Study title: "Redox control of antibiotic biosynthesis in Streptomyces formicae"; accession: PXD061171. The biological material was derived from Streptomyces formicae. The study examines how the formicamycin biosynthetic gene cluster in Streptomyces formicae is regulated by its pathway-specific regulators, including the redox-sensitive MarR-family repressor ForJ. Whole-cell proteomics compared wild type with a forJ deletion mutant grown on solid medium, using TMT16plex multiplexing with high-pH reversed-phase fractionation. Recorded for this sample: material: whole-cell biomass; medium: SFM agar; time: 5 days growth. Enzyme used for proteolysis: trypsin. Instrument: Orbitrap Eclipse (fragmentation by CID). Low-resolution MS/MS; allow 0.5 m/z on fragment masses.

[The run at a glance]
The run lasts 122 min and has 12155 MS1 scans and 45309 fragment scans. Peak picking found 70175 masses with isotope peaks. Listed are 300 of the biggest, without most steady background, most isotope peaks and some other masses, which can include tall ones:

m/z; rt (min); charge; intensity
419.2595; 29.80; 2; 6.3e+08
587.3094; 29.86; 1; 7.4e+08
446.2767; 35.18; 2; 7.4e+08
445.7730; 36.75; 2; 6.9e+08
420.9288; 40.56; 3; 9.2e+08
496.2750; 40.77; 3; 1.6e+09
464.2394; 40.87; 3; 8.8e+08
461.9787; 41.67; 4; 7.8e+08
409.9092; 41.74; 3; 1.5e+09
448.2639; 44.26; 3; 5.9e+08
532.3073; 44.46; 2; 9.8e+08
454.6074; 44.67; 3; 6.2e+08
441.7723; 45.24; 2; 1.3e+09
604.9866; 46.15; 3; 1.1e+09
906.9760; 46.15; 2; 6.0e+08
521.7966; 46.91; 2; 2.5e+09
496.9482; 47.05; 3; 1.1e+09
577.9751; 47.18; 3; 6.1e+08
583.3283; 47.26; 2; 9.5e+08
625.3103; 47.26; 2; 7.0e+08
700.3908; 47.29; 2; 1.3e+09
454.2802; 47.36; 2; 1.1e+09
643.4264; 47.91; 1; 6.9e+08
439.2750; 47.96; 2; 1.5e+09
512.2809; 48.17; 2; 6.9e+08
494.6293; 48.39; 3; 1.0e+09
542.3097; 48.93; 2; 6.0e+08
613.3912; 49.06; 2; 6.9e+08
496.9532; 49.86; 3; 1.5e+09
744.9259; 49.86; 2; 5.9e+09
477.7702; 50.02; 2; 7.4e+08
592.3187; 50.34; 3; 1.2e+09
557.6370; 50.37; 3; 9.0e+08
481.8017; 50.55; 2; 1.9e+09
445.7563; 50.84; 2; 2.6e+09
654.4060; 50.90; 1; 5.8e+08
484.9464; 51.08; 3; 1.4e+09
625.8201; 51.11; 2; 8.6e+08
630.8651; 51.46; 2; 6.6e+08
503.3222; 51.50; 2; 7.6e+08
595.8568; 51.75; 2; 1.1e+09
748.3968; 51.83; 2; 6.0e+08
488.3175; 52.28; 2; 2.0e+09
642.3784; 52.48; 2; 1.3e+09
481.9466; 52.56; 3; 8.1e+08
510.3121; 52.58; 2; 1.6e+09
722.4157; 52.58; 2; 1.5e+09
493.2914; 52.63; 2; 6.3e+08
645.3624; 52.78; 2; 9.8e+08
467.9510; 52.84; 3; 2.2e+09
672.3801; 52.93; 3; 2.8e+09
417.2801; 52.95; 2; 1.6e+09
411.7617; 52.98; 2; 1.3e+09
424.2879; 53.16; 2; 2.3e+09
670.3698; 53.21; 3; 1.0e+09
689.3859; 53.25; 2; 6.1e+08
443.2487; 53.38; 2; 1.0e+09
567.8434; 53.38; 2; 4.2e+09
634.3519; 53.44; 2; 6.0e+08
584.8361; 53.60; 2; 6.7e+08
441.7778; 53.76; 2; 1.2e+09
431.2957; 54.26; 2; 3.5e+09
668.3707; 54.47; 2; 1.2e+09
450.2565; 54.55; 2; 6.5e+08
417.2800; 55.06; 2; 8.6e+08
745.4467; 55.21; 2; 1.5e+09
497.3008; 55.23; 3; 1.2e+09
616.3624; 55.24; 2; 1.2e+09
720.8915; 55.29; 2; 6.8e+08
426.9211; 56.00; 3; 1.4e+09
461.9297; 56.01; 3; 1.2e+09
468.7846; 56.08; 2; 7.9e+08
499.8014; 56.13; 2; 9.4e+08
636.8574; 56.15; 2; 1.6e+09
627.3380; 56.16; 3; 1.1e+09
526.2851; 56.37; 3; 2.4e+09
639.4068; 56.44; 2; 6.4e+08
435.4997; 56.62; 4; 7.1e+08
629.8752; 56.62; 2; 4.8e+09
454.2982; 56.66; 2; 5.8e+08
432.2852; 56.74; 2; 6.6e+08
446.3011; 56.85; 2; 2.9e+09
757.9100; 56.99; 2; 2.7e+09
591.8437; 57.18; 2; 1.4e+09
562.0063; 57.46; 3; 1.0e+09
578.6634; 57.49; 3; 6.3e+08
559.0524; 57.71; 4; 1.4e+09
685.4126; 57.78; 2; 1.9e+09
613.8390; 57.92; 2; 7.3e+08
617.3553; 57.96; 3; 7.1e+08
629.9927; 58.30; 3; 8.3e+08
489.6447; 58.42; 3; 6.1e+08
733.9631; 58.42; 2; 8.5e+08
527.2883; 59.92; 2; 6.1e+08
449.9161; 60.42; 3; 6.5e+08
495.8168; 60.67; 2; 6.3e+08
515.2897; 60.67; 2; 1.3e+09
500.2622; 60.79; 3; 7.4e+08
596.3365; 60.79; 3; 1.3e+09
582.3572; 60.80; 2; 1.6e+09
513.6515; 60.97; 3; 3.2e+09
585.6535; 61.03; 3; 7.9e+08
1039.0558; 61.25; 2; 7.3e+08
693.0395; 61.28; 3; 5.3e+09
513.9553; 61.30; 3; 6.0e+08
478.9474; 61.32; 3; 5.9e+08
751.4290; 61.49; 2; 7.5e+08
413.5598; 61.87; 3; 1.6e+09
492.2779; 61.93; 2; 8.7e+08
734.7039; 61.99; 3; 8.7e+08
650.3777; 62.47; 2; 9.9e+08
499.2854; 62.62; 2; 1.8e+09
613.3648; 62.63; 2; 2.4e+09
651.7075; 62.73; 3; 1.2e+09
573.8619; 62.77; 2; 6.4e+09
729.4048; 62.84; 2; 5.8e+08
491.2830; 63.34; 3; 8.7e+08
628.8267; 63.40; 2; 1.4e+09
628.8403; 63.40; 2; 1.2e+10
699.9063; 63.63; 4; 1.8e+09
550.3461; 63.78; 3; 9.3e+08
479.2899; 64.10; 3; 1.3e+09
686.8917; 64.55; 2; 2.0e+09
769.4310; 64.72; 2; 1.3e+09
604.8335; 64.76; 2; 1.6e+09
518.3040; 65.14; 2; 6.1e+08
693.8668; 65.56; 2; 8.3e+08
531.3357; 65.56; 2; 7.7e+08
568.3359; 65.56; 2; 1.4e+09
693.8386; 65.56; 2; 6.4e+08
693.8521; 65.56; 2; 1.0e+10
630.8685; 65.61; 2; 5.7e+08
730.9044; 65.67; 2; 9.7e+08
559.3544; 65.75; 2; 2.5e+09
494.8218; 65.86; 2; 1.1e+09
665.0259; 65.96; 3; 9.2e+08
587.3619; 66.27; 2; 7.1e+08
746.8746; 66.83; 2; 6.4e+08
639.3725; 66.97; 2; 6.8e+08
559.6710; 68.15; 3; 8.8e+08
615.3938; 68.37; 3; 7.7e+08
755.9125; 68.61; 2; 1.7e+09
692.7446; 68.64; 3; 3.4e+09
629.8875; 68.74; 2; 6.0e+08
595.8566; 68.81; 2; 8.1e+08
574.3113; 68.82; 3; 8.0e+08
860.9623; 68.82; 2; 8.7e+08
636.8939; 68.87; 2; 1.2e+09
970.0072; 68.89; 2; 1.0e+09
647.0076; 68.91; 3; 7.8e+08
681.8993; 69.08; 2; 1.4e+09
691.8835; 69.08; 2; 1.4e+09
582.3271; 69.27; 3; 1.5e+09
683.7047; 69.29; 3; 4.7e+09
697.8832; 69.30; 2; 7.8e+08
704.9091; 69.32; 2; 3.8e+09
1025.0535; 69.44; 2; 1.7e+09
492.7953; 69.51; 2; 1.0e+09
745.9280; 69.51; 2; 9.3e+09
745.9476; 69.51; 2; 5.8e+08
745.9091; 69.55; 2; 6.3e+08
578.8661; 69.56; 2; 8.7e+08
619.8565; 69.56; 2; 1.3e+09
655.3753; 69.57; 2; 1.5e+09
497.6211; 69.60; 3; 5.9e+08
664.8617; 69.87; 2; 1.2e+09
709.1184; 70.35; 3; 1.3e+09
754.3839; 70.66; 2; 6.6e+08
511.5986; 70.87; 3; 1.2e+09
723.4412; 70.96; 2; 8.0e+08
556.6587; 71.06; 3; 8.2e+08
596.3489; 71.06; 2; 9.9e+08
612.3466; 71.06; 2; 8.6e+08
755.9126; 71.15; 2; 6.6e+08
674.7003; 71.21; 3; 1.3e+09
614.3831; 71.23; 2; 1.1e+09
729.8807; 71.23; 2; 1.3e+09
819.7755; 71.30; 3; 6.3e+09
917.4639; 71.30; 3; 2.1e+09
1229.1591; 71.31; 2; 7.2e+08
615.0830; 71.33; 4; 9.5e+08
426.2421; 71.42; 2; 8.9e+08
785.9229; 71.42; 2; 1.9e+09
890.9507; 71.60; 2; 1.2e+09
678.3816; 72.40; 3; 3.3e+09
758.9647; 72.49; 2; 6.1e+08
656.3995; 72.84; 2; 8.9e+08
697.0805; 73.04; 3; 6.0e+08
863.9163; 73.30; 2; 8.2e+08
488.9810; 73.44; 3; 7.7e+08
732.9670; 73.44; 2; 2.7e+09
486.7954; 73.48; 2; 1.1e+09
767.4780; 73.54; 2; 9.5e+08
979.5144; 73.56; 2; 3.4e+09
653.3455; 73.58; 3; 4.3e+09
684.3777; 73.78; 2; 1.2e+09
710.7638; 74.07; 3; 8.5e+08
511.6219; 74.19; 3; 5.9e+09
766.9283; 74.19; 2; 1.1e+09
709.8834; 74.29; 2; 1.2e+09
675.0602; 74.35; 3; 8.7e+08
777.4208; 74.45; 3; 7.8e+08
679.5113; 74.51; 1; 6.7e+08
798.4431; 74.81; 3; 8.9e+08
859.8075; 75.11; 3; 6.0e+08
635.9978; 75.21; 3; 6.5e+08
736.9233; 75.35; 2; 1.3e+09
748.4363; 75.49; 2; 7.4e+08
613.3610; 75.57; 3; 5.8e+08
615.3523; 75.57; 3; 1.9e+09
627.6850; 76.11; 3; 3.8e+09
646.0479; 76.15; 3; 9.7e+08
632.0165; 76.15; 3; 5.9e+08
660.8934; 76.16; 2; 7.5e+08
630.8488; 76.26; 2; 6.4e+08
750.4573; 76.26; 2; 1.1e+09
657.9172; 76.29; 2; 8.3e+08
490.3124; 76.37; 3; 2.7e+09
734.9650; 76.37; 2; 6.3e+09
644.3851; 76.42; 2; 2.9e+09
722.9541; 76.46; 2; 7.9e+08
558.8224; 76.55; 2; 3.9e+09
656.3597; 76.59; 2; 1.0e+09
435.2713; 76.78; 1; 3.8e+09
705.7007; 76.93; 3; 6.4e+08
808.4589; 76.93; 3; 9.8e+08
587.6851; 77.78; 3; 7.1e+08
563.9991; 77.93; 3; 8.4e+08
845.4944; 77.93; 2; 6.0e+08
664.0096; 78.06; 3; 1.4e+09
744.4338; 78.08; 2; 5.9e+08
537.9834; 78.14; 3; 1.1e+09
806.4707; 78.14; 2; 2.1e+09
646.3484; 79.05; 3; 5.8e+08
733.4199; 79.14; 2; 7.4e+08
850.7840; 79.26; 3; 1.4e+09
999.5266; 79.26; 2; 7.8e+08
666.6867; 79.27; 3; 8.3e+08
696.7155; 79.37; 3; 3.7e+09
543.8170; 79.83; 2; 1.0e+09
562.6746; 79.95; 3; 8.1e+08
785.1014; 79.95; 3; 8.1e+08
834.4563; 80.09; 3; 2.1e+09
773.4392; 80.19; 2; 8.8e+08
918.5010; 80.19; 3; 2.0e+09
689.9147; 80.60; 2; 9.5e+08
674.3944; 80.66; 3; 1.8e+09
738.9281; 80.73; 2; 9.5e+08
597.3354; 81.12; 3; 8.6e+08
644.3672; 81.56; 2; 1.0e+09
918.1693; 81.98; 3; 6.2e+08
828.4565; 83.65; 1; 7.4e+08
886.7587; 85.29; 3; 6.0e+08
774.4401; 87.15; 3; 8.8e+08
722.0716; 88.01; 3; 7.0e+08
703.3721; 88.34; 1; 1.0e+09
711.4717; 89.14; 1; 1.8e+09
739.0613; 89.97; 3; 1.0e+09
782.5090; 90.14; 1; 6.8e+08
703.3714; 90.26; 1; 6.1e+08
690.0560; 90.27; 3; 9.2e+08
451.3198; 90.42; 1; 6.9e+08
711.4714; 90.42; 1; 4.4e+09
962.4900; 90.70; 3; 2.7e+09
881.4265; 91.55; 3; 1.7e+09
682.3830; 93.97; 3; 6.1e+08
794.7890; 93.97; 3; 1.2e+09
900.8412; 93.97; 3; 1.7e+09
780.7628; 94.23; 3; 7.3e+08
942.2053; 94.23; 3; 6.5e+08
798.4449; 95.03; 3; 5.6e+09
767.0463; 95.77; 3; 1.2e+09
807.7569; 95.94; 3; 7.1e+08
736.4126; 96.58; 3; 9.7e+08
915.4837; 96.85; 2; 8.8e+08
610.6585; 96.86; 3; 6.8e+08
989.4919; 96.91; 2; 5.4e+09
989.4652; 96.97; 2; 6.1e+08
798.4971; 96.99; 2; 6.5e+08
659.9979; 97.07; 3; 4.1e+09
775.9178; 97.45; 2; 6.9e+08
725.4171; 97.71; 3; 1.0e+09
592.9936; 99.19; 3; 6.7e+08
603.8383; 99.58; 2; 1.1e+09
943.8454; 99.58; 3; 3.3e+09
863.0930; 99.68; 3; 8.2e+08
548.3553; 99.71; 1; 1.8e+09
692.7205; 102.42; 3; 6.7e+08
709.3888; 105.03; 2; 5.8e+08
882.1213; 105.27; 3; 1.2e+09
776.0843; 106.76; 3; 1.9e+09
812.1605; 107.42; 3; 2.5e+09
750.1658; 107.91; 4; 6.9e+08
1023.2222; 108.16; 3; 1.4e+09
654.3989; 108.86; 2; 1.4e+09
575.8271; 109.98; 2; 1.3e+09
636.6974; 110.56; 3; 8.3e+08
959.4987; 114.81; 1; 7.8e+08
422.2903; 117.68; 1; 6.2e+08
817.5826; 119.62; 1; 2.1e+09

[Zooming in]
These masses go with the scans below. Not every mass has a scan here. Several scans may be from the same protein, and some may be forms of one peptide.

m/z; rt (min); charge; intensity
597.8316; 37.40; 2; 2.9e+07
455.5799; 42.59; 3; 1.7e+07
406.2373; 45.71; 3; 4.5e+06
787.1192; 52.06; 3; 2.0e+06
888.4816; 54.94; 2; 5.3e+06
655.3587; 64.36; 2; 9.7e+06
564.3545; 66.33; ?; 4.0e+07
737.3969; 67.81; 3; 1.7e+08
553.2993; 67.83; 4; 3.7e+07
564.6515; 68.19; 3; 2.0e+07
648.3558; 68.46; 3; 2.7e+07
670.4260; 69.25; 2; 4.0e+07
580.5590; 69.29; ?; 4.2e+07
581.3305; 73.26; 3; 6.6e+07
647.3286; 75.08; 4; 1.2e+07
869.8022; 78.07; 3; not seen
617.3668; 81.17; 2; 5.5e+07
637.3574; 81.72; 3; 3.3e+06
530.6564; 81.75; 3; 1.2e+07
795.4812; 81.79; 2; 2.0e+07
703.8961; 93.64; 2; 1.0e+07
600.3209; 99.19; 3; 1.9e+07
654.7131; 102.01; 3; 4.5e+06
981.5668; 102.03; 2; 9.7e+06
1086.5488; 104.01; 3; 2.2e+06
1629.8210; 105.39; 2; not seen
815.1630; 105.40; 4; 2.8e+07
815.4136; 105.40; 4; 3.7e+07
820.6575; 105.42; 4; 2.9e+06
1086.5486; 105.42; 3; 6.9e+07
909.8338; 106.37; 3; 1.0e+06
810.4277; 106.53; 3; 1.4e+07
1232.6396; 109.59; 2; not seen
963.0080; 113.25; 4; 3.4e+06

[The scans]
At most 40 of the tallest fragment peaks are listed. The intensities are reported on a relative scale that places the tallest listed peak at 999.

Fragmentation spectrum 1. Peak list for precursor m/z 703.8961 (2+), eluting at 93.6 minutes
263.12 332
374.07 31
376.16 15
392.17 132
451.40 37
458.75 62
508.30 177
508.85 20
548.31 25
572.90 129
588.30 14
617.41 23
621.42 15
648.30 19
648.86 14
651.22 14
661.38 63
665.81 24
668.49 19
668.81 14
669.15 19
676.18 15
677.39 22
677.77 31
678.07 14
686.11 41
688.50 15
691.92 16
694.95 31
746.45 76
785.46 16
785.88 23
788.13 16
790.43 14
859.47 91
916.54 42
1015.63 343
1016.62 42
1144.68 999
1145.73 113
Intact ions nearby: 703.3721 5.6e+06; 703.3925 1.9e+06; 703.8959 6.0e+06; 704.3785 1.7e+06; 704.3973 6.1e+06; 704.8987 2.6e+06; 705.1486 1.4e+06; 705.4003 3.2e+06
Peak assignments: 263.12 = y2; 392.17 = y3; 548.31 = y5; 617.41 = b3; 661.38 = y6; 694.95 = parent-18(2+); 746.45 = b4; 859.47 = b5; 916.54 = b6; 1015.63 = b7; 1016.62 = b7+i; 1144.68 = b8; 1145.73 = b8+i
Match: [+304.2071]-QLAELGVEPF, 0.99

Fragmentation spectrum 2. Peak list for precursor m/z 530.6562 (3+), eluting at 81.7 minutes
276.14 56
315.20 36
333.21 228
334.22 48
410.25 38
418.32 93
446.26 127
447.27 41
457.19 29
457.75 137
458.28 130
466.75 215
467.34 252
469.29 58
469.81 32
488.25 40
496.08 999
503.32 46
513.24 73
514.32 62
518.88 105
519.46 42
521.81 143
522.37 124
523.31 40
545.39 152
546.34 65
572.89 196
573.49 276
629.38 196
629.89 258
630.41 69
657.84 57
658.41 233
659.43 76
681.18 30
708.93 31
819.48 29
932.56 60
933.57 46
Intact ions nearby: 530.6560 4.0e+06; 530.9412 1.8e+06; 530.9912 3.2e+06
Peak assignments: 276.14 = y2; 315.20 = y3-18; 333.21 = y3; 410.25 = b6(2+); 418.32 = b1; 446.26 = y4; 447.27 = y4+i; 457.75 = b7-18(2+); 466.75 = b7(2+); 545.39 = y5; 572.89 = b9(2+); 629.38 = b10(2+); 657.84 = b11(2+); 658.41 = y6; 659.43 = y6+i; 819.48 = b6; 932.56 = b7
Match: [+304.2071]-LAGGDTLIVIGTR, 0.99

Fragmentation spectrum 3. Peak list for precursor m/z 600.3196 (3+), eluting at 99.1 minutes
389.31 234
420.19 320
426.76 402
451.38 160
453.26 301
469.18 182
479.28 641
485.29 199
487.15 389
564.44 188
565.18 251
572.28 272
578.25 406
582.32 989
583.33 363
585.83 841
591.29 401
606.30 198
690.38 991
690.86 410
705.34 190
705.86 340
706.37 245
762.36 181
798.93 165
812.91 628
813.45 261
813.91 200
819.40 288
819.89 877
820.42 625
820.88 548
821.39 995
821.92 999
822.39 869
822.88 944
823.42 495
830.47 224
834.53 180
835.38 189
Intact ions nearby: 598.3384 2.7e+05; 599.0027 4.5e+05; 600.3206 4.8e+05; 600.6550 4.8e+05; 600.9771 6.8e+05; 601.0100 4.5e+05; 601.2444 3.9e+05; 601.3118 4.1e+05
Peak assignments: -
Match: not identified

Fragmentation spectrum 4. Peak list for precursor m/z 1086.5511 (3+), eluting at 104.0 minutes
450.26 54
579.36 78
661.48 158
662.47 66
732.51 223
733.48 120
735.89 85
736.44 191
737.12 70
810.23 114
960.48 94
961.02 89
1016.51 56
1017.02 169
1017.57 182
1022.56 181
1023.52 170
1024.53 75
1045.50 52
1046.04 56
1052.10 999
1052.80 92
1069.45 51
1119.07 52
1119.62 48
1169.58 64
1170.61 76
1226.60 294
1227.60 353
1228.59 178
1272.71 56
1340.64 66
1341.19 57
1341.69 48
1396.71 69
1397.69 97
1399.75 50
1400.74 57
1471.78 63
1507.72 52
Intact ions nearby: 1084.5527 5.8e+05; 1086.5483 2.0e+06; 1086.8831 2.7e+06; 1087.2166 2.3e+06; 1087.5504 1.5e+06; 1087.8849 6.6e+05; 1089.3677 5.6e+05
Peak assignments: 450.26 = y4; 579.36 = y5; 661.48 = b4; 662.47 = b4+i; 732.51 = b5; 733.48 = b5+i; 735.89 = b12(2+); 960.48 = b16(2+); 1017.02 = b17(2+); 1022.56 = y10; 1119.07 = b19(2+); 1169.58 = y11; 1170.61 = y22-18(2+); 1226.60 = y12; 1396.71 = y14; 1399.75 = b11; 1507.72 = y15-18
Match: [+304.2071]-SVAVAPAELEQAFDEGIGFDGSAIEGFAR, 0.90

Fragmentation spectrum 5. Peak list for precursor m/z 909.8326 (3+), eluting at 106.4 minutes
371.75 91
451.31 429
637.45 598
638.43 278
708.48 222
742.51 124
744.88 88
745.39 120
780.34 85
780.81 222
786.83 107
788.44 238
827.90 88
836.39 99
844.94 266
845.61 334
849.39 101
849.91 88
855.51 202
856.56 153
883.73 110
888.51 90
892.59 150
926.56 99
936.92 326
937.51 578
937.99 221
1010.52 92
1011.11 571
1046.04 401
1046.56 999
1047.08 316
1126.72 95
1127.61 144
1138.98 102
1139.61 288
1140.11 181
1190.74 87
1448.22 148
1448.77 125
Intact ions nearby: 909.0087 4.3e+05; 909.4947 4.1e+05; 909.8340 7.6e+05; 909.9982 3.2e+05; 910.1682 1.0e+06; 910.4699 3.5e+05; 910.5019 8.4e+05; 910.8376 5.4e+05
Peak assignments: 451.31 = y1; 637.45 = y2; 638.43 = y2+i; 708.48 = y3; 744.88 = b12(2+); 780.81 = b13(2+); 844.94 = b14(2+); 855.51 = y4; 892.59 = b15-18(2+); 926.56 = y5; 936.92 = b16(2+); 1010.52 = b17(2+); 1046.04 = b18(2+); 1138.98 = b19(2+)
Match: [+304.2071]-LATGDALNEGELAELAFAWK[+304.2071], 0.90

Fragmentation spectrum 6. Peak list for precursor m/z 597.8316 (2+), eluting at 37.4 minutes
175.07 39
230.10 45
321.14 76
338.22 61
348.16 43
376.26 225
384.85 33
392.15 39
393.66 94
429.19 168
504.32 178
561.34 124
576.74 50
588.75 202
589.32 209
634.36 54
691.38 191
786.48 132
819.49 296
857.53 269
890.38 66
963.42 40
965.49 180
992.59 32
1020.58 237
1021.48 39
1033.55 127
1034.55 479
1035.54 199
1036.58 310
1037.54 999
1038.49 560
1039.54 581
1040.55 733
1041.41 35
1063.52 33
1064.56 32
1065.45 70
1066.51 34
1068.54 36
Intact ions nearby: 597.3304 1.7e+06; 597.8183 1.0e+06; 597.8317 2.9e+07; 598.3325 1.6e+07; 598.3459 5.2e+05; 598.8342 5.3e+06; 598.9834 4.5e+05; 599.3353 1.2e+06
Peak assignments: -
Match: unassigned

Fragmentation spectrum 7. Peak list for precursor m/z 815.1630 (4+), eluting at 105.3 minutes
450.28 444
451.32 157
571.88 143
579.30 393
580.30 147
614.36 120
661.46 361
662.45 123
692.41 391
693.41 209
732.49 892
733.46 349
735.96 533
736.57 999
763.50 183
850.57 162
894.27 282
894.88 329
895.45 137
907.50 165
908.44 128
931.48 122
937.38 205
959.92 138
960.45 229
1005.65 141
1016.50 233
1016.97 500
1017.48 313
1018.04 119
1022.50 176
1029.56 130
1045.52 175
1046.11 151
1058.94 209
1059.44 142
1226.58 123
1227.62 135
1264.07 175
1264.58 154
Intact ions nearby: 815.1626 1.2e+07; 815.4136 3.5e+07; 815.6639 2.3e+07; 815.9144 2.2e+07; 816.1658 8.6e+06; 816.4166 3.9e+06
Same neutral mass as scan 4, at another charge. Recurring here: scan 4's b5, b12(2+), b16(2+), b17(2+), y4, y5, y10 and y12.
Peak assignments: 450.28 = y4; 451.32 = y4+i; 571.88 = b9(2+); 579.30 = y5; 580.30 = y5+i; 661.46 = b4; 662.45 = b4+i; 692.41 = y6; 693.41 = y6+i; 732.49 = b5; 733.46 = b5+i; 735.96 = b12(2+); 763.50 = y7 or y15(2+); 850.57 = y8; 894.88 = y17(2+); 907.50 = y9; 931.48 = b15(2+); 960.45 = b16(2+); 1016.97 = b17(2+); 1022.50 = y10; 1029.56 = b8; 1045.52 = b18(2+); 1058.94 = y20(2+); 1226.58 = y12; 1264.07 = y24(2+)
Match: [+304.2071]-SVAVAPAELEQAFDEGIGFDGSAIEGFAR, 0.90

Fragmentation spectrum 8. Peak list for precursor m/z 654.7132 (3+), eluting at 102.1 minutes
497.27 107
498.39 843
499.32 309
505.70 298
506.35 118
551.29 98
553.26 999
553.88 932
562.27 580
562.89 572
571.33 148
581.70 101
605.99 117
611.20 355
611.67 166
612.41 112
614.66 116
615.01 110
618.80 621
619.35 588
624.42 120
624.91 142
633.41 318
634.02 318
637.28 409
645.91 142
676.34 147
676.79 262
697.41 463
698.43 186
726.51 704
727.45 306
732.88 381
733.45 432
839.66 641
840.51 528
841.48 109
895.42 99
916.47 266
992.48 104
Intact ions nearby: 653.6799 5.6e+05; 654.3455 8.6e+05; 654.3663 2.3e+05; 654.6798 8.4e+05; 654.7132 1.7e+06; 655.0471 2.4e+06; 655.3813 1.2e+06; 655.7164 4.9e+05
Peak assignments: 498.39 = y4; 499.32 = y4+i; 562.27 = b7(2+); 618.80 = b8(2+); 624.42 = y11-18(2+); 633.41 = y11(2+); 676.34 = b9(2+); 697.41 = b3; 698.43 = b3+i; 726.51 = y6; 727.45 = y6+i; 732.88 = b10(2+); 839.66 = y7; 992.48 = b6-18
Match: [+304.2071]-QYTPDTILDIPLLR, 0.90

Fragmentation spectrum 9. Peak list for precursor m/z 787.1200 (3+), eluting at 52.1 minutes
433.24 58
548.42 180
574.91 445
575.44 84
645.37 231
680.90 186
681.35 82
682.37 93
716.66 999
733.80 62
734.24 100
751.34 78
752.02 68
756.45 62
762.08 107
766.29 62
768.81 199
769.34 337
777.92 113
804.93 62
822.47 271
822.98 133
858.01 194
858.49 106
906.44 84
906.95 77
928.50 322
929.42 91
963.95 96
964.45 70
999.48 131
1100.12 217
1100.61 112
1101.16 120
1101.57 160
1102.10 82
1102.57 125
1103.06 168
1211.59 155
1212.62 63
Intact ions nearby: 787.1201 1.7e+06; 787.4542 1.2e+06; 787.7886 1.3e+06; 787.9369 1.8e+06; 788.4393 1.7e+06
Peak assignments: 548.42 = y2; 574.91 = y5(2+); 645.37 = b4; 680.90 = y7(2+); 716.66 = y8(2+); 822.47 = y10(2+) or b11(2+); 858.01 = y11(2+); 906.44 = b13(2+) or y12-18(2+); 928.50 = b7; 929.42 = b7+i; 963.95 = y13(2+); 999.48 = b8 or y14(2+); 1211.59 = b10; 1212.62 = b10+i
Match: [+304.2071]-GAPDAPDAPDK[+304.2071]PAPK[+304.2071], 0.99

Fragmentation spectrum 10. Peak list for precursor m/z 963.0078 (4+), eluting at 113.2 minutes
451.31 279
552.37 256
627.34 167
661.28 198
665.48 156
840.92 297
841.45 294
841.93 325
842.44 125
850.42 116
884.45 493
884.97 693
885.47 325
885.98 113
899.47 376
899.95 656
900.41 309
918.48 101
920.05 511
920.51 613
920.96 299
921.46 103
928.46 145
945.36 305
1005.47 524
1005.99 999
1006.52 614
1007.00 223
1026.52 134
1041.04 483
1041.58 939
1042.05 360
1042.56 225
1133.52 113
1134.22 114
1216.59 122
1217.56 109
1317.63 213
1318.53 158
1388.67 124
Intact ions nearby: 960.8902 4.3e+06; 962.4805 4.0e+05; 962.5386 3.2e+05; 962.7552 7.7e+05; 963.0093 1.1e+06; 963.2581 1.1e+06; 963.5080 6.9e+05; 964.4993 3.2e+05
Peak assignments: 451.31 = y1; 552.37 = y2; 661.28 = b9(2+); 665.48 = y3; 884.45 = y13(2+); 920.05 = y14(2+); 1005.99 = b15(2+); 1006.52 = y6; 1026.52 = y16(2+); 1041.04 = b16(2+)
Match: [+304.2071]-EM[+15.9949]AEQVAEIFTEVIVAPEYEDGALEVLTK[+304.2071] at M+1, 0.90

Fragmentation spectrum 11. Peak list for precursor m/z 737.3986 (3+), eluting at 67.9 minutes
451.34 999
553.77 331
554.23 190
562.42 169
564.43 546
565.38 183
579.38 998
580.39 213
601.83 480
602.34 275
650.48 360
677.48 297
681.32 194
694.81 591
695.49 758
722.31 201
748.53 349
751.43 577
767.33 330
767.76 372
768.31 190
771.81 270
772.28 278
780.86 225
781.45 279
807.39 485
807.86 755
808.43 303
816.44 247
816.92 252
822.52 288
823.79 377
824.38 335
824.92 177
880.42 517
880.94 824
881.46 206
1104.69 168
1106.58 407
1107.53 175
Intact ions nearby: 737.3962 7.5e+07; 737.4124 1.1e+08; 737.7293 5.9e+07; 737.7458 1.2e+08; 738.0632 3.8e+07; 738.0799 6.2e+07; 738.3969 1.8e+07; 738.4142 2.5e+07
Peak assignments: 451.34 = y1; 553.77 = b7(2+); 564.43 = y2; 565.38 = y2+i; 602.34 = b8(2+); 677.48 = y3; 748.53 = y4; 767.76 = b11(2+); 823.79 = b12(2+); 880.94 = b13(2+); 1104.69 = y7; 1106.58 = b7; 1107.53 = b7+i
Match: [+304.2071]-AAYDHDEPC[+57.0215]VAIIK[+304.2071], 0.90

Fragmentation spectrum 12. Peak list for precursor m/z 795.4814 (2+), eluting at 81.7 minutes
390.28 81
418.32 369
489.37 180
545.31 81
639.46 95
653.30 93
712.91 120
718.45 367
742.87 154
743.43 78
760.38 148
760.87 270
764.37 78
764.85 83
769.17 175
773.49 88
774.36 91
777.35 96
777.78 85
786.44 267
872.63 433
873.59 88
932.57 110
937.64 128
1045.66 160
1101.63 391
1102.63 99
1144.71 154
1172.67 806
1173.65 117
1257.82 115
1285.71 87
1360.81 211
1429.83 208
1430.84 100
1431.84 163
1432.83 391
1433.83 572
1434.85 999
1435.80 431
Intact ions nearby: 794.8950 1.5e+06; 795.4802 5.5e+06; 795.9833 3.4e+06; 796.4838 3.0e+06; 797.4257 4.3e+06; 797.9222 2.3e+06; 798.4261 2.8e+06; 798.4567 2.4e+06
Same neutral mass as scan 2, in a different charge state and at about the same time. The peaks in common include scan 2's b1, b7 and y5.
Peak assignments: 390.28 = a1; 418.32 = b1; 489.37 = b2; 545.31 = y5; 718.45 = b5; 786.44 = parent-18(2+); 872.63 = y8; 873.59 = y8+i; 932.57 = b7; 1045.66 = b8; 1101.63 = y11; 1102.63 = y11+i; 1144.71 = b9; 1172.67 = y12; 1173.65 = y12+i; 1257.82 = b10
Match: [+304.2071]-LAGGDTLIVIGTR, 0.99

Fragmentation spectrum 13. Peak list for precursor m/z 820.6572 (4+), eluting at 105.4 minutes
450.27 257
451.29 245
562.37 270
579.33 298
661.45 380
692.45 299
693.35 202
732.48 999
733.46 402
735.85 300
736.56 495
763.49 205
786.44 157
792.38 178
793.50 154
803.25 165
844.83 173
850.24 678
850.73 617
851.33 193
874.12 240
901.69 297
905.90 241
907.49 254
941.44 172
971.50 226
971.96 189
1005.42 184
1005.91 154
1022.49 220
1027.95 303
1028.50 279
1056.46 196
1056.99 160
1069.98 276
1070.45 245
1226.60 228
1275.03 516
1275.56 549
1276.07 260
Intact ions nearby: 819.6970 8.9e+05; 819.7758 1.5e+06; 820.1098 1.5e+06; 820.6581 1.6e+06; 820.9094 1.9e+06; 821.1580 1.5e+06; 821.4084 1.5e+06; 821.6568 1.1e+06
Peak assignments: 450.27 = y4; 562.37 = b3; 579.33 = y5; 661.45 = b4; 692.45 = y6; 732.48 = b5; 733.46 = b5+i; 763.49 = y7 or y15(2+); 905.90 = y17(2+); 907.49 = y9; 1005.42 = y19(2+) or y10-17; 1022.49 = y10; 1027.95 = b17(2+); 1056.46 = b18(2+); 1226.60 = y12; 1275.03 = y24(2+)
Match: [+304.2071]-SVAVAPAELEQAFDEGIGFDGSAIEGFAR with a sodium ion in place of a proton (+21.982 Da) (unlocalised), 0.40

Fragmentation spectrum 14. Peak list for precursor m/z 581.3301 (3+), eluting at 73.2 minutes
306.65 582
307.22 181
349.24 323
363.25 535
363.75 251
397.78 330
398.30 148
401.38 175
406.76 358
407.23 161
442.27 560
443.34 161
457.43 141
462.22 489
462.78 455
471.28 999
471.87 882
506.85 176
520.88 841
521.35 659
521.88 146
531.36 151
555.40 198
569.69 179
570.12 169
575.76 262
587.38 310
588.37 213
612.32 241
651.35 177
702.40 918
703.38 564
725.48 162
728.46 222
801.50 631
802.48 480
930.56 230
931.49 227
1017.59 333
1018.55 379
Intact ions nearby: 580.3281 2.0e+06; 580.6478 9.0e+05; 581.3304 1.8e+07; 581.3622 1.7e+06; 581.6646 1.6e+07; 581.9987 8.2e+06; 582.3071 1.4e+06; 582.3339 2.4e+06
Peak assignments: 306.65 = b3(2+); 363.25 = b4(2+); 401.38 = y3 or y7(2+); 406.76 = b5(2+); 442.27 = b1; 443.34 = b1+i; 471.28 = b6(2+); 520.88 = b7(2+); 555.40 = b2; 587.38 = y5; 612.32 = b3; 651.35 = y12(2+); 702.40 = y6; 725.48 = b4; 801.50 = y7; 930.56 = y8; 1017.59 = y9
Match: [+304.2071]-HLGLSEVDGELLR, 0.99

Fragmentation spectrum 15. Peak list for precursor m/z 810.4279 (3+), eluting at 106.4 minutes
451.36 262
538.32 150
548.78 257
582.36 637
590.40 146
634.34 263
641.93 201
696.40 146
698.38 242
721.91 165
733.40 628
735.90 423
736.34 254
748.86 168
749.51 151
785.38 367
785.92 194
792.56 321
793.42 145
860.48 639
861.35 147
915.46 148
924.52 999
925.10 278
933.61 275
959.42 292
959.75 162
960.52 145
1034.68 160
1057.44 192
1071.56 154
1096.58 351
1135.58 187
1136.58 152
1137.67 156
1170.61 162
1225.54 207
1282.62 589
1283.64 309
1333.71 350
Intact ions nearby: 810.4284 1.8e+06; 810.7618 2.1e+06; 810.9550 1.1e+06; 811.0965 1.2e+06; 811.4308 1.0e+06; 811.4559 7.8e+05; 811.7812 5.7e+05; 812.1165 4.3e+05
Peak assignments: 548.78 = y8(2+); 582.36 = y4; 634.34 = b3; 641.93 = y10(2+); 698.38 = y11(2+); 733.40 = b4; 735.90 = b11(2+); 748.86 = y12(2+); 785.38 = b12(2+); 860.48 = y6; 861.35 = y6+i; 915.46 = b6-18 or b14-18(2+); 924.52 = b14(2+); 933.61 = b6; 959.42 = y7; 1034.68 = b7; 1071.56 = b16(2+); 1096.58 = y8; 1225.54 = y9; 1282.62 = y10; 1283.64 = y10+i; 1333.71 = b10
Match: [+304.2071]-SELVAETLGEHVYDFFLR, 0.99

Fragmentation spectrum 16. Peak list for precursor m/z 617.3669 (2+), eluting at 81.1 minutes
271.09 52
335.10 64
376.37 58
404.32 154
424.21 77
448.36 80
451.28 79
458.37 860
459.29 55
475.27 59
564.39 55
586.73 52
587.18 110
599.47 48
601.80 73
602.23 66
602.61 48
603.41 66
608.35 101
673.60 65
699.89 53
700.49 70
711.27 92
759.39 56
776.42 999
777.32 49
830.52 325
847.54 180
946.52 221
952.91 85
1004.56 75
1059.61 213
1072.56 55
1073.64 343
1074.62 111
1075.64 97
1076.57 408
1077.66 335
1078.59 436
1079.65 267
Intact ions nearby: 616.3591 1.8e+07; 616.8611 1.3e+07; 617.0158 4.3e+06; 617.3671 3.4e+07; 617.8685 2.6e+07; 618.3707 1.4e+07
Peak assignments: 376.37 = a1; 404.32 = b1; 458.37 = y4; 459.29 = y4+i; 475.27 = b2; 608.35 = parent-18(2+); 776.42 = b4; 777.32 = b4+i; 830.52 = y7; 847.54 = b5; 946.52 = b6; 1059.61 = b7
Match: [+304.2071]-VAWDAVLR, 0.99

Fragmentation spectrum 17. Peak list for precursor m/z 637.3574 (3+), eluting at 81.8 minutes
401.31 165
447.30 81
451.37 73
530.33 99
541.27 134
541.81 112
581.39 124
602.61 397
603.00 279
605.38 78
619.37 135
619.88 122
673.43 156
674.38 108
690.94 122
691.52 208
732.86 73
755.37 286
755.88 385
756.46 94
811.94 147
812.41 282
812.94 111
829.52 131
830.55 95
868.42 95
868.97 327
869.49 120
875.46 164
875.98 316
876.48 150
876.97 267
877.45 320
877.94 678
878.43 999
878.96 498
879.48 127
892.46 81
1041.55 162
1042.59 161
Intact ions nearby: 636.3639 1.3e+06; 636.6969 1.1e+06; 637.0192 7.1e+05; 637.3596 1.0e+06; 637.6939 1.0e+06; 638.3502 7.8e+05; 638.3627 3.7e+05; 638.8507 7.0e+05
Peak assignments: -
Match: unassigned

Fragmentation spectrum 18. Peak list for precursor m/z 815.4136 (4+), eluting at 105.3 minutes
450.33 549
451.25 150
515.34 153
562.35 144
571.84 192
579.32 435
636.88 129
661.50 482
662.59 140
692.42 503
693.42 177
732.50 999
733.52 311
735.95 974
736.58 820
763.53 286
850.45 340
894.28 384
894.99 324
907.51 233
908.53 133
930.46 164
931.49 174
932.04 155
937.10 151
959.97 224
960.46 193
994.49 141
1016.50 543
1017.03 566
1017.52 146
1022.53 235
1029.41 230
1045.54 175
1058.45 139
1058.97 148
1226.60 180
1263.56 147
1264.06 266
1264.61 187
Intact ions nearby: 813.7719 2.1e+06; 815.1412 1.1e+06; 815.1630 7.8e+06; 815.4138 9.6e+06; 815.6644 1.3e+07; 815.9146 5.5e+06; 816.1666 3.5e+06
Peak assignments: 450.33 = y4; 451.25 = y4+i; 515.34 = b8(2+); 562.35 = b3; 571.84 = b9(2+); 579.32 = y5; 661.50 = b4; 662.59 = b4+i; 692.42 = y6; 693.42 = y6+i; 732.50 = b5; 733.52 = b5+i; 735.95 = b12(2+); 763.53 = y7 or y15(2+); 850.45 = y8; 894.28 = y17(2+); 907.51 = y9; 908.53 = y9+i; 931.49 = b15(2+); 959.97 = b16(2+); 1017.03 = b17(2+); 1022.53 = y10; 1045.54 = b18(2+); 1058.97 = y20(2+); 1226.60 = y12; 1264.06 = y24(2+)
Match: [+304.2071]-SVAVAPAELEQAFDEGIGFDGSAIEGFAR at M+1, 0.99

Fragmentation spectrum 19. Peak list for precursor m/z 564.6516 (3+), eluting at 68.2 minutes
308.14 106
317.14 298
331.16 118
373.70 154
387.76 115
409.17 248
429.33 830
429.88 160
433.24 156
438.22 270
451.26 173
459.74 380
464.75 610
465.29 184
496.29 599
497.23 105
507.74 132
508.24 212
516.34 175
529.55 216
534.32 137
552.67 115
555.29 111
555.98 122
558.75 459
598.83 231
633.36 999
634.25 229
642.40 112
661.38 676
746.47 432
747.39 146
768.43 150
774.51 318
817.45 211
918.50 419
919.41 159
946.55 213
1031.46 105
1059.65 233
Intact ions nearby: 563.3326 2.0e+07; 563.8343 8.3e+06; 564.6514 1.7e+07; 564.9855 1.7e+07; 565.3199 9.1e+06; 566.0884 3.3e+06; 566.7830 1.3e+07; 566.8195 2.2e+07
Peak assignments: 317.14 = y5(2+); 373.70 = y6(2+); 409.17 = y3 or y7(2+); 433.24 = b1; 459.74 = y8(2+); 464.75 = b6-18(2+); 496.29 = y4; 497.23 = y4+i; 516.34 = y9(2+); 534.32 = a2; 558.75 = parent-18(3+); 598.83 = b8(2+); 633.36 = y5; 634.25 = y5+i; 642.40 = b9(2+); 661.38 = b3; 746.47 = y6; 747.39 = y6+i; 774.51 = b4; 817.45 = y7; 918.50 = y8; 919.41 = y8+i; 946.55 = b6; 1031.46 = y9; 1059.65 = b7
Match: [+304.2071]-QEVITALHSYAR, 0.99

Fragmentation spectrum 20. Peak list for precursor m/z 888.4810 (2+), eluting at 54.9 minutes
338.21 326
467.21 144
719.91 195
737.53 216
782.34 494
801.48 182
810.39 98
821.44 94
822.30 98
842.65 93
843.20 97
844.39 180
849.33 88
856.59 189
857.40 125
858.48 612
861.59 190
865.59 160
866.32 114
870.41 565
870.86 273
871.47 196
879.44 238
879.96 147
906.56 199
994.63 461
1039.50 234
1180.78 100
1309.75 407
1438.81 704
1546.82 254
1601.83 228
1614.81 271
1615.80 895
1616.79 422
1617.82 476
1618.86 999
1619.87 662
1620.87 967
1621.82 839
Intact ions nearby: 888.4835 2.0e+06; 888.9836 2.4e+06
Peak assignments: 338.21 = y2; 467.21 = y3; 719.91 = b6(2+); 737.53 = b1; 782.34 = y5; 801.48 = b7(2+); 865.59 = b2; 879.44 = parent-18(2+); 994.63 = b3; 1039.50 = y7; 1180.78 = b4; 1309.75 = b5; 1438.81 = b6; 1601.83 = b7
Match: [+304.2071]-K[+304.2071]QEWEEYR, 0.99

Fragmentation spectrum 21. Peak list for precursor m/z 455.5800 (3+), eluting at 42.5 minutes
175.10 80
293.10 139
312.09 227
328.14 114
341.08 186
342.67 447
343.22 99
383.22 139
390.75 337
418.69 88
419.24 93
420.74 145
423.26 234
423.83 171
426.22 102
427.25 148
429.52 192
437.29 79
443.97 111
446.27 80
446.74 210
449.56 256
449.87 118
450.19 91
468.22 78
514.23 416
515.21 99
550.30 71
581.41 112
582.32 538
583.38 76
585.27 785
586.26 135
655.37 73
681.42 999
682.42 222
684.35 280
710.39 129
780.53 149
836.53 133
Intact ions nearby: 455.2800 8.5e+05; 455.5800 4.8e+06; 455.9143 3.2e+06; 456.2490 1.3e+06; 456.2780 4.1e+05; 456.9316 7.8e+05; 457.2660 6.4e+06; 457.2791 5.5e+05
Peak assignments: 175.10 = y1; 293.10 = y5(2+); 312.09 = y2; 342.67 = y6(2+); 383.22 = y7-18(2+); 390.75 = b5(2+); 420.74 = y8(2+); 426.22 = b6(2+); 427.25 = y3; 449.56 = parent-18(3+); 514.23 = y4; 515.21 = y4+i; 582.32 = b3; 583.38 = b3+i; 585.27 = y5; 586.26 = y5+i; 681.42 = b4; 682.42 = b4+i; 684.35 = y6; 780.53 = b5
Match: [+304.2071]-GYGVVASDHR, 0.99

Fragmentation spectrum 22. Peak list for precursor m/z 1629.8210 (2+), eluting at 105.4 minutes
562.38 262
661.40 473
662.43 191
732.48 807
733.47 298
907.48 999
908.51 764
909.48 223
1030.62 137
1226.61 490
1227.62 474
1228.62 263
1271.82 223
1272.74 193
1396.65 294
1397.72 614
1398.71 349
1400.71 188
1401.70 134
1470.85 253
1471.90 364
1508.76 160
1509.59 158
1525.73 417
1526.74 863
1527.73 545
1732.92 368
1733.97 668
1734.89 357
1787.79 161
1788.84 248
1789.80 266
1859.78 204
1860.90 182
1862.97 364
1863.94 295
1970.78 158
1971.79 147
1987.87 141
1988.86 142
Peak assignments: 562.38 = b3; 661.40 = b4; 662.43 = b4+i; 732.48 = b5; 733.47 = b5+i; 907.48 = y9; 1226.61 = y12; 1227.62 = y12+i; 1271.82 = b10; 1272.74 = b10+i; 1396.65 = y14; 1470.85 = b12; 1508.76 = y15-17; 1509.59 = y15-17+i; 1525.73 = y15; 1732.92 = b14; 1787.79 = y17
Match: [+304.2071]-SVAVAPAELEQAFDEGIGFDGSAIEGFAR at M+1, 0.85

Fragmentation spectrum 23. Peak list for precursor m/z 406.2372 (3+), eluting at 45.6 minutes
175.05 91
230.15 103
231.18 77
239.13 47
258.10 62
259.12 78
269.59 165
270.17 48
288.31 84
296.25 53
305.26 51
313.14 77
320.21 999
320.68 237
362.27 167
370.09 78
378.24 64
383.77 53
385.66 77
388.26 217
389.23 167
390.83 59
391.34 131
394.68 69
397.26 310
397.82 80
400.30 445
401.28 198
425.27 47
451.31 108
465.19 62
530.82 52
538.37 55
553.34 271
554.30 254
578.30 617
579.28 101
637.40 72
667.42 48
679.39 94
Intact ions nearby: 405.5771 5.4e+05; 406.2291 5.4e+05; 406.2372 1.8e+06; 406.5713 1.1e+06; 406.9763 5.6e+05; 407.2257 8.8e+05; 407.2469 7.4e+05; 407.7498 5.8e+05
Peak assignments: 175.05 = y1; 269.59 = y4(2+); 288.31 = y2; 320.21 = y5(2+); 400.30 = parent-18(3+); 401.28 = y3; 465.19 = b6(2+); 538.37 = y4; 578.30 = b3; 579.28 = b3+i; 679.39 = b4
Match: [+304.2071]-SADTHLLR, 0.98

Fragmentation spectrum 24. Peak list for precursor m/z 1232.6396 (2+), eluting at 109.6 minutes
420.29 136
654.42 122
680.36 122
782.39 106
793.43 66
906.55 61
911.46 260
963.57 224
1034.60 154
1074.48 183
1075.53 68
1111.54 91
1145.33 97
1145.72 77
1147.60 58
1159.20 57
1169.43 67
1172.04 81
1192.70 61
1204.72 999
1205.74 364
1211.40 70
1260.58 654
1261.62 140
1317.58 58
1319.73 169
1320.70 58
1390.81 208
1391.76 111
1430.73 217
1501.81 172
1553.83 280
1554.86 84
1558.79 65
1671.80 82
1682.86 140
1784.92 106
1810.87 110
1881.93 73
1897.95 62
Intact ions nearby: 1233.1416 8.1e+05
Peak assignments: 420.29 = b1; 654.42 = b3; 680.36 = y6; 782.39 = b4; 793.43 = y7; 906.55 = y8; 911.46 = b5; 963.57 = y9; 1034.60 = y10; 1074.48 = b6; 1075.53 = b6+i; 1147.60 = y11; 1204.72 = y12; 1205.74 = y12+i; 1260.58 = b8; 1261.62 = b8+i; 1317.58 = b9; 1319.73 = y13; 1320.70 = y13+i; 1390.81 = y14; 1391.76 = y14+i; 1430.73 = b10; 1501.81 = b11; 1553.83 = y15; 1554.86 = y15+i; 1558.79 = b12; 1671.80 = b13; 1682.86 = y16; 1784.92 = b14; 1810.87 = y17; 1881.93 = y18; 1897.95 = b15
Match: [+304.2071]-DYAQEYADGLAGLILSGTFR, 0.99

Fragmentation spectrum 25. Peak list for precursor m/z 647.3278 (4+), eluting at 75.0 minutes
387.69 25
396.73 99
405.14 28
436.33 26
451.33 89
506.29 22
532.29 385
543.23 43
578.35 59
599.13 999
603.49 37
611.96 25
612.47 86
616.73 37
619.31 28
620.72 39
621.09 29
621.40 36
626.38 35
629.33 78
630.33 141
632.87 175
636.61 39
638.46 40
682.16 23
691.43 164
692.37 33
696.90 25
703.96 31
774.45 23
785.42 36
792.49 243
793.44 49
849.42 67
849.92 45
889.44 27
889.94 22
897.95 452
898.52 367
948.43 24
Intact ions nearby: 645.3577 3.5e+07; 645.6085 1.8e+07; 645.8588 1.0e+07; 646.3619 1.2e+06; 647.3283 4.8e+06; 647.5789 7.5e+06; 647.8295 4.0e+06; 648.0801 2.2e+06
Peak assignments: 543.23 = y5; 578.35 = b3; 599.13 = y16(3+); 630.33 = y11(2+); 632.87 = y17(3+); 691.43 = b4; 692.37 = b4+i; 703.96 = y12(2+); 774.45 = b5-18; 785.42 = y13(2+); 792.49 = b5; 793.44 = b5+i; 849.42 = y15(2+); 897.95 = y16(2+)
Match: [+304.2071]-SEGLTPGAYFHALEEHPDGVR, 0.90

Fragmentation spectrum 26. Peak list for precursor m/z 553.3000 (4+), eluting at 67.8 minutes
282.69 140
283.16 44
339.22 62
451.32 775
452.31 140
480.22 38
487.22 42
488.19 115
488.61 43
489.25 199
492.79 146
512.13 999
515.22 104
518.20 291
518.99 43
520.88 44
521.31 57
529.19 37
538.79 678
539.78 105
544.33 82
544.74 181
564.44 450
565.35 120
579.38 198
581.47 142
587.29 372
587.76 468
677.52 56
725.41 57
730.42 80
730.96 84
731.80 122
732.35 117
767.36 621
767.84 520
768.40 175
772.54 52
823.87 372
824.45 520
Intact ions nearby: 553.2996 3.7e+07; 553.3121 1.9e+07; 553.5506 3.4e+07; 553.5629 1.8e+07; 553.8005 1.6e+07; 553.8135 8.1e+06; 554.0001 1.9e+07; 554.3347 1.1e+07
Same neutral mass as scan 11, in a different charge state and at about the same time. Shared peaks include scan 11's b11(2+), b12(2+), y1, y2 and y3.
Peak assignments: 282.69 = y2(2+); 339.22 = y3(2+); 451.32 = y1; 452.31 = y1+i; 489.25 = b6(2+); 564.44 = y2; 565.35 = y2+i; 677.52 = y3; 725.41 = b4; 730.42 = y4-18; 731.80 = b10(2+); 767.36 = b11(2+); 823.87 = b12(2+)
Match: [+304.2071]-AAYDHDEPC[+57.0215]VAIIK[+304.2071], 0.90

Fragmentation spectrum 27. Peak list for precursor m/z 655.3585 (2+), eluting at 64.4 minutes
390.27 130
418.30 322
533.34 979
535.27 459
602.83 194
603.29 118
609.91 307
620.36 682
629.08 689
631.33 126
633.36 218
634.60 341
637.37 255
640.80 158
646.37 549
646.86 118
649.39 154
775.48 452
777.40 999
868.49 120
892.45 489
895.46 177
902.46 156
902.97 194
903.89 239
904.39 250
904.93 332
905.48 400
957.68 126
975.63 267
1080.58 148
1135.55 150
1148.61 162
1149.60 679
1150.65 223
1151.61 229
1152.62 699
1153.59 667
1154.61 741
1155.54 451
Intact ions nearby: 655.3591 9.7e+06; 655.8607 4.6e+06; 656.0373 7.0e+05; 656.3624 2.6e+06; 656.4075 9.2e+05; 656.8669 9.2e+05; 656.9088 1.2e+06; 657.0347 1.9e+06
Peak assignments: 390.27 = a1; 418.30 = b1; 533.34 = b2; 535.27 = y4; 775.48 = b4; 777.40 = y6; 892.45 = y7; 975.63 = b6; 1135.55 = b7
Match: [+304.2071]-IDIETVC[+57.0215]R, 0.99

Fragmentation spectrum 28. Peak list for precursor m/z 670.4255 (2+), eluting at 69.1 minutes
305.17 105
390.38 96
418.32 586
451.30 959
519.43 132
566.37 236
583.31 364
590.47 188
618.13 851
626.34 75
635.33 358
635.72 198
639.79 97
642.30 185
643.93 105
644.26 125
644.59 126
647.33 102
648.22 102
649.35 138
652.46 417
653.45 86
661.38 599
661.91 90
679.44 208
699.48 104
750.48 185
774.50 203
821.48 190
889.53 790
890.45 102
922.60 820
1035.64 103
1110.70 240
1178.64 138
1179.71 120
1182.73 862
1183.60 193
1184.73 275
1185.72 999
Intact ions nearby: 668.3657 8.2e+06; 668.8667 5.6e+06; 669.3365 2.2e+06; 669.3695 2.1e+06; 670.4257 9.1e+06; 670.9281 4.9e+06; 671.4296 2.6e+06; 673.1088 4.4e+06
Peak assignments: 390.38 = a1; 418.32 = b1; 451.30 = y1; 519.43 = b2; 566.37 = y2; 590.47 = b3; 679.44 = y3; 750.48 = y4; 774.50 = b5; 821.48 = y5; 889.53 = b6; 890.45 = b6+i; 922.60 = y6
Match: [+304.2071]-ITAALDK[+304.2071], 0.99

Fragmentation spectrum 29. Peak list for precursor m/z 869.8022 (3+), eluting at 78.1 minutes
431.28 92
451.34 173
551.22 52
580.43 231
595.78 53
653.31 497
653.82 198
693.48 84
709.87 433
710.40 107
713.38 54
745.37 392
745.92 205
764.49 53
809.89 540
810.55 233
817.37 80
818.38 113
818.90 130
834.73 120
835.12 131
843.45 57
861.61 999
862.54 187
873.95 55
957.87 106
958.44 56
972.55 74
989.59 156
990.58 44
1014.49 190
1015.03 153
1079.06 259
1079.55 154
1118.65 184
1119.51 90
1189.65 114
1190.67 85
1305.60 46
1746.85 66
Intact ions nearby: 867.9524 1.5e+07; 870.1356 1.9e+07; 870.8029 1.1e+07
Peak assignments: 431.28 = y5(2+); 451.34 = y1; 580.43 = y2; 595.78 = b9(2+); 653.31 = b10(2+); 693.48 = y3; 709.87 = b11(2+) or y10(2+); 713.38 = b4; 745.37 = b12(2+) or y11(2+); 764.49 = y4; 809.89 = b13(2+); 818.90 = y12(2+); 843.45 = y5-18; 861.61 = y5; 862.54 = y5+i; 873.95 = b14(2+); 957.87 = b16(2+); 972.55 = b7; 989.59 = y6; 990.58 = y6+i; 1014.49 = b17(2+); 1079.06 = b18(2+); 1118.65 = y7; 1189.65 = y8; 1305.60 = b10; 1746.85 = b14
Match: [+304.2071]-DHGVTASFADLAEQPALEK[+304.2071], 0.99

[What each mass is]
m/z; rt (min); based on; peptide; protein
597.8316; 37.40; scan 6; no label; -
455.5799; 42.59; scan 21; [+304.2071]-GYGVVASDHR; Lysophospholipase, Monoglyceride lipase, putative (A0A291QKG1)
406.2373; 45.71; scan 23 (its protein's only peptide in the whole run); [+304.2071]-SADTHLLR; cds1 (rests on one peptide)
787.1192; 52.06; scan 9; [+304.2071]-GAPDAPDAPDK[+304.2071]PAPK[+304.2071]; SGNH/GDSL hydrolase family protein (A0A291QCA3)
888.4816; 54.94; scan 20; [+304.2071]-K[+304.2071]QEWEEYR; Glutamine synthetase type I (A0A291Q6M2)
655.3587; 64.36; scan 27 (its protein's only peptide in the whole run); [+304.2071]-IDIETVC[+57.0215]R; Transcriptional regulator, TetR family (A0A291Q721) (rests on one peptide)
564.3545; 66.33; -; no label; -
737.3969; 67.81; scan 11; [+304.2071]-AAYDHDEPC[+57.0215]VAIIK[+304.2071]; purH
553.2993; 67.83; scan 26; [+304.2071]-AAYDHDEPC[+57.0215]VAIIK[+304.2071]; purH
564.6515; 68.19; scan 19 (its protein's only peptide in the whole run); [+304.2071]-QEVITALHSYAR; Transcriptional regulator, TetR family (A0A291Q1T6) (rests on one peptide)
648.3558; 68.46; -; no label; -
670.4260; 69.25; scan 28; [+304.2071]-ITAALDK[+304.2071]; NTP pyrophosphohydrolase MazG putative catalytic core domain-containing protein (A0A291Q7U5)
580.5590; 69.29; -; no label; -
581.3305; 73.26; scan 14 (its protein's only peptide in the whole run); [+304.2071]-HLGLSEVDGELLR; Aldo-keto reductase (A0A291Q1L5) (rests on one peptide)
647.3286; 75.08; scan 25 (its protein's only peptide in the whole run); [+304.2071]-SEGLTPGAYFHALEEHPDGVR; HAD-superfamily hydrolase subfamily IA, variant 3 (A0A291QLC2) (rests on one peptide)
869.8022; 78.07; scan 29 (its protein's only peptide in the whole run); [+304.2071]-DHGVTASFADLAEQPALEK[+304.2071]; Isochorismatase of siderophore biosynthesis (A0A291Q9H5) (rests on one peptide)
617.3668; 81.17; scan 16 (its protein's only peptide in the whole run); [+304.2071]-VAWDAVLR; beta-N-acetylhexosaminidase (A0A291Q883) (rests on one peptide)
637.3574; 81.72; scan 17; no label; -
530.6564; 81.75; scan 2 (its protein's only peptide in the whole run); [+304.2071]-LAGGDTLIVIGTR; Regulatory, ligand-binding protein related to C-terminal domains of K+ channels (A0A291QLS8) (rests on one peptide)
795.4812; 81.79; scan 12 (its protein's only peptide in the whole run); [+304.2071]-LAGGDTLIVIGTR; Regulatory, ligand-binding protein related to C-terminal domains of K+ channels (A0A291QLS8) (rests on one peptide)
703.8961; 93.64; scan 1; [+304.2071]-QLAELGVEPF; purH
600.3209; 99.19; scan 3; no label; -
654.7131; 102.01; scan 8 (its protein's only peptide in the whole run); [+304.2071]-QYTPDTILDIPLLR; Shedu protein SduA C-terminal domain-containing protein (A0A291QCB8) (rests on one peptide)
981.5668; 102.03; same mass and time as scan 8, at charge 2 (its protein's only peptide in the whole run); [+304.2071]-QYTPDTILDIPLLR; Shedu protein SduA C-terminal domain-containing protein (A0A291QCB8) (rests on one peptide)
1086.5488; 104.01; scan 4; [+304.2071]-SVAVAPAELEQAFDEGIGFDGSAIEGFAR; Glutamine synthetase type I (A0A291Q6M2)
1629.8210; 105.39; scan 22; [+304.2071]-SVAVAPAELEQAFDEGIGFDGSAIEGFAR at M+1; Glutamine synthetase type I (A0A291Q6M2)
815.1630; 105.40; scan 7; [+304.2071]-SVAVAPAELEQAFDEGIGFDGSAIEGFAR; Glutamine synthetase type I (A0A291Q6M2)
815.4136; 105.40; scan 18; [+304.2071]-SVAVAPAELEQAFDEGIGFDGSAIEGFAR at M+1; Glutamine synthetase type I (A0A291Q6M2)
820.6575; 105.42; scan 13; [+304.2071]-SVAVAPAELEQAFDEGIGFDGSAIEGFAR plus a sodium ion in place of a proton (+21.982 Da), site not determined (only a guess); Glutamine synthetase type I (A0A291Q6M2), if the peptide is right
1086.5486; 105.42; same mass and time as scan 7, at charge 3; [+304.2071]-SVAVAPAELEQAFDEGIGFDGSAIEGFAR; Glutamine synthetase type I (A0A291Q6M2)
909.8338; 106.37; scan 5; [+304.2071]-LATGDALNEGELAELAFAWK[+304.2071]; purH
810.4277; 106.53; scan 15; [+304.2071]-SELVAETLGEHVYDFFLR; Glutamine synthetase type I (A0A291Q6M2)
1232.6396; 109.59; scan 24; [+304.2071]-DYAQEYADGLAGLILSGTFR; Lysophospholipase, Monoglyceride lipase, putative (A0A291QKG1)
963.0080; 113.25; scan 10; [+304.2071]-EM[+15.9949]AEQVAEIFTEVIVAPEYEDGALEVLTK[+304.2071] at M+1; purH

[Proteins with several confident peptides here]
- Scans 1, 5, 10, 11 and 26: 4 peptides of Bifunctional purine biosynthesis protein PurH (purH, A0A291QEP5). These scans cover residues 94-103, 267-280, 322-350 and 396-415 of its 520 residues.
- Scans 4, 7, 15, 18, 20 and 22: 3 peptides of Glutamine synthetase type I (KY5_2234c, A0A291Q6M2). These scans cover residues 80-108, 458-475 and 478-485 of its 500 residues. Scan 13 may belong here too.
- Scans 21 and 24: 2 peptides of Lysophospholipase, Monoglyceride lipase, putative (KY5_7181, A0A291QKG1). These scans cover residues 68-77 and 150-169 of its 335 residues.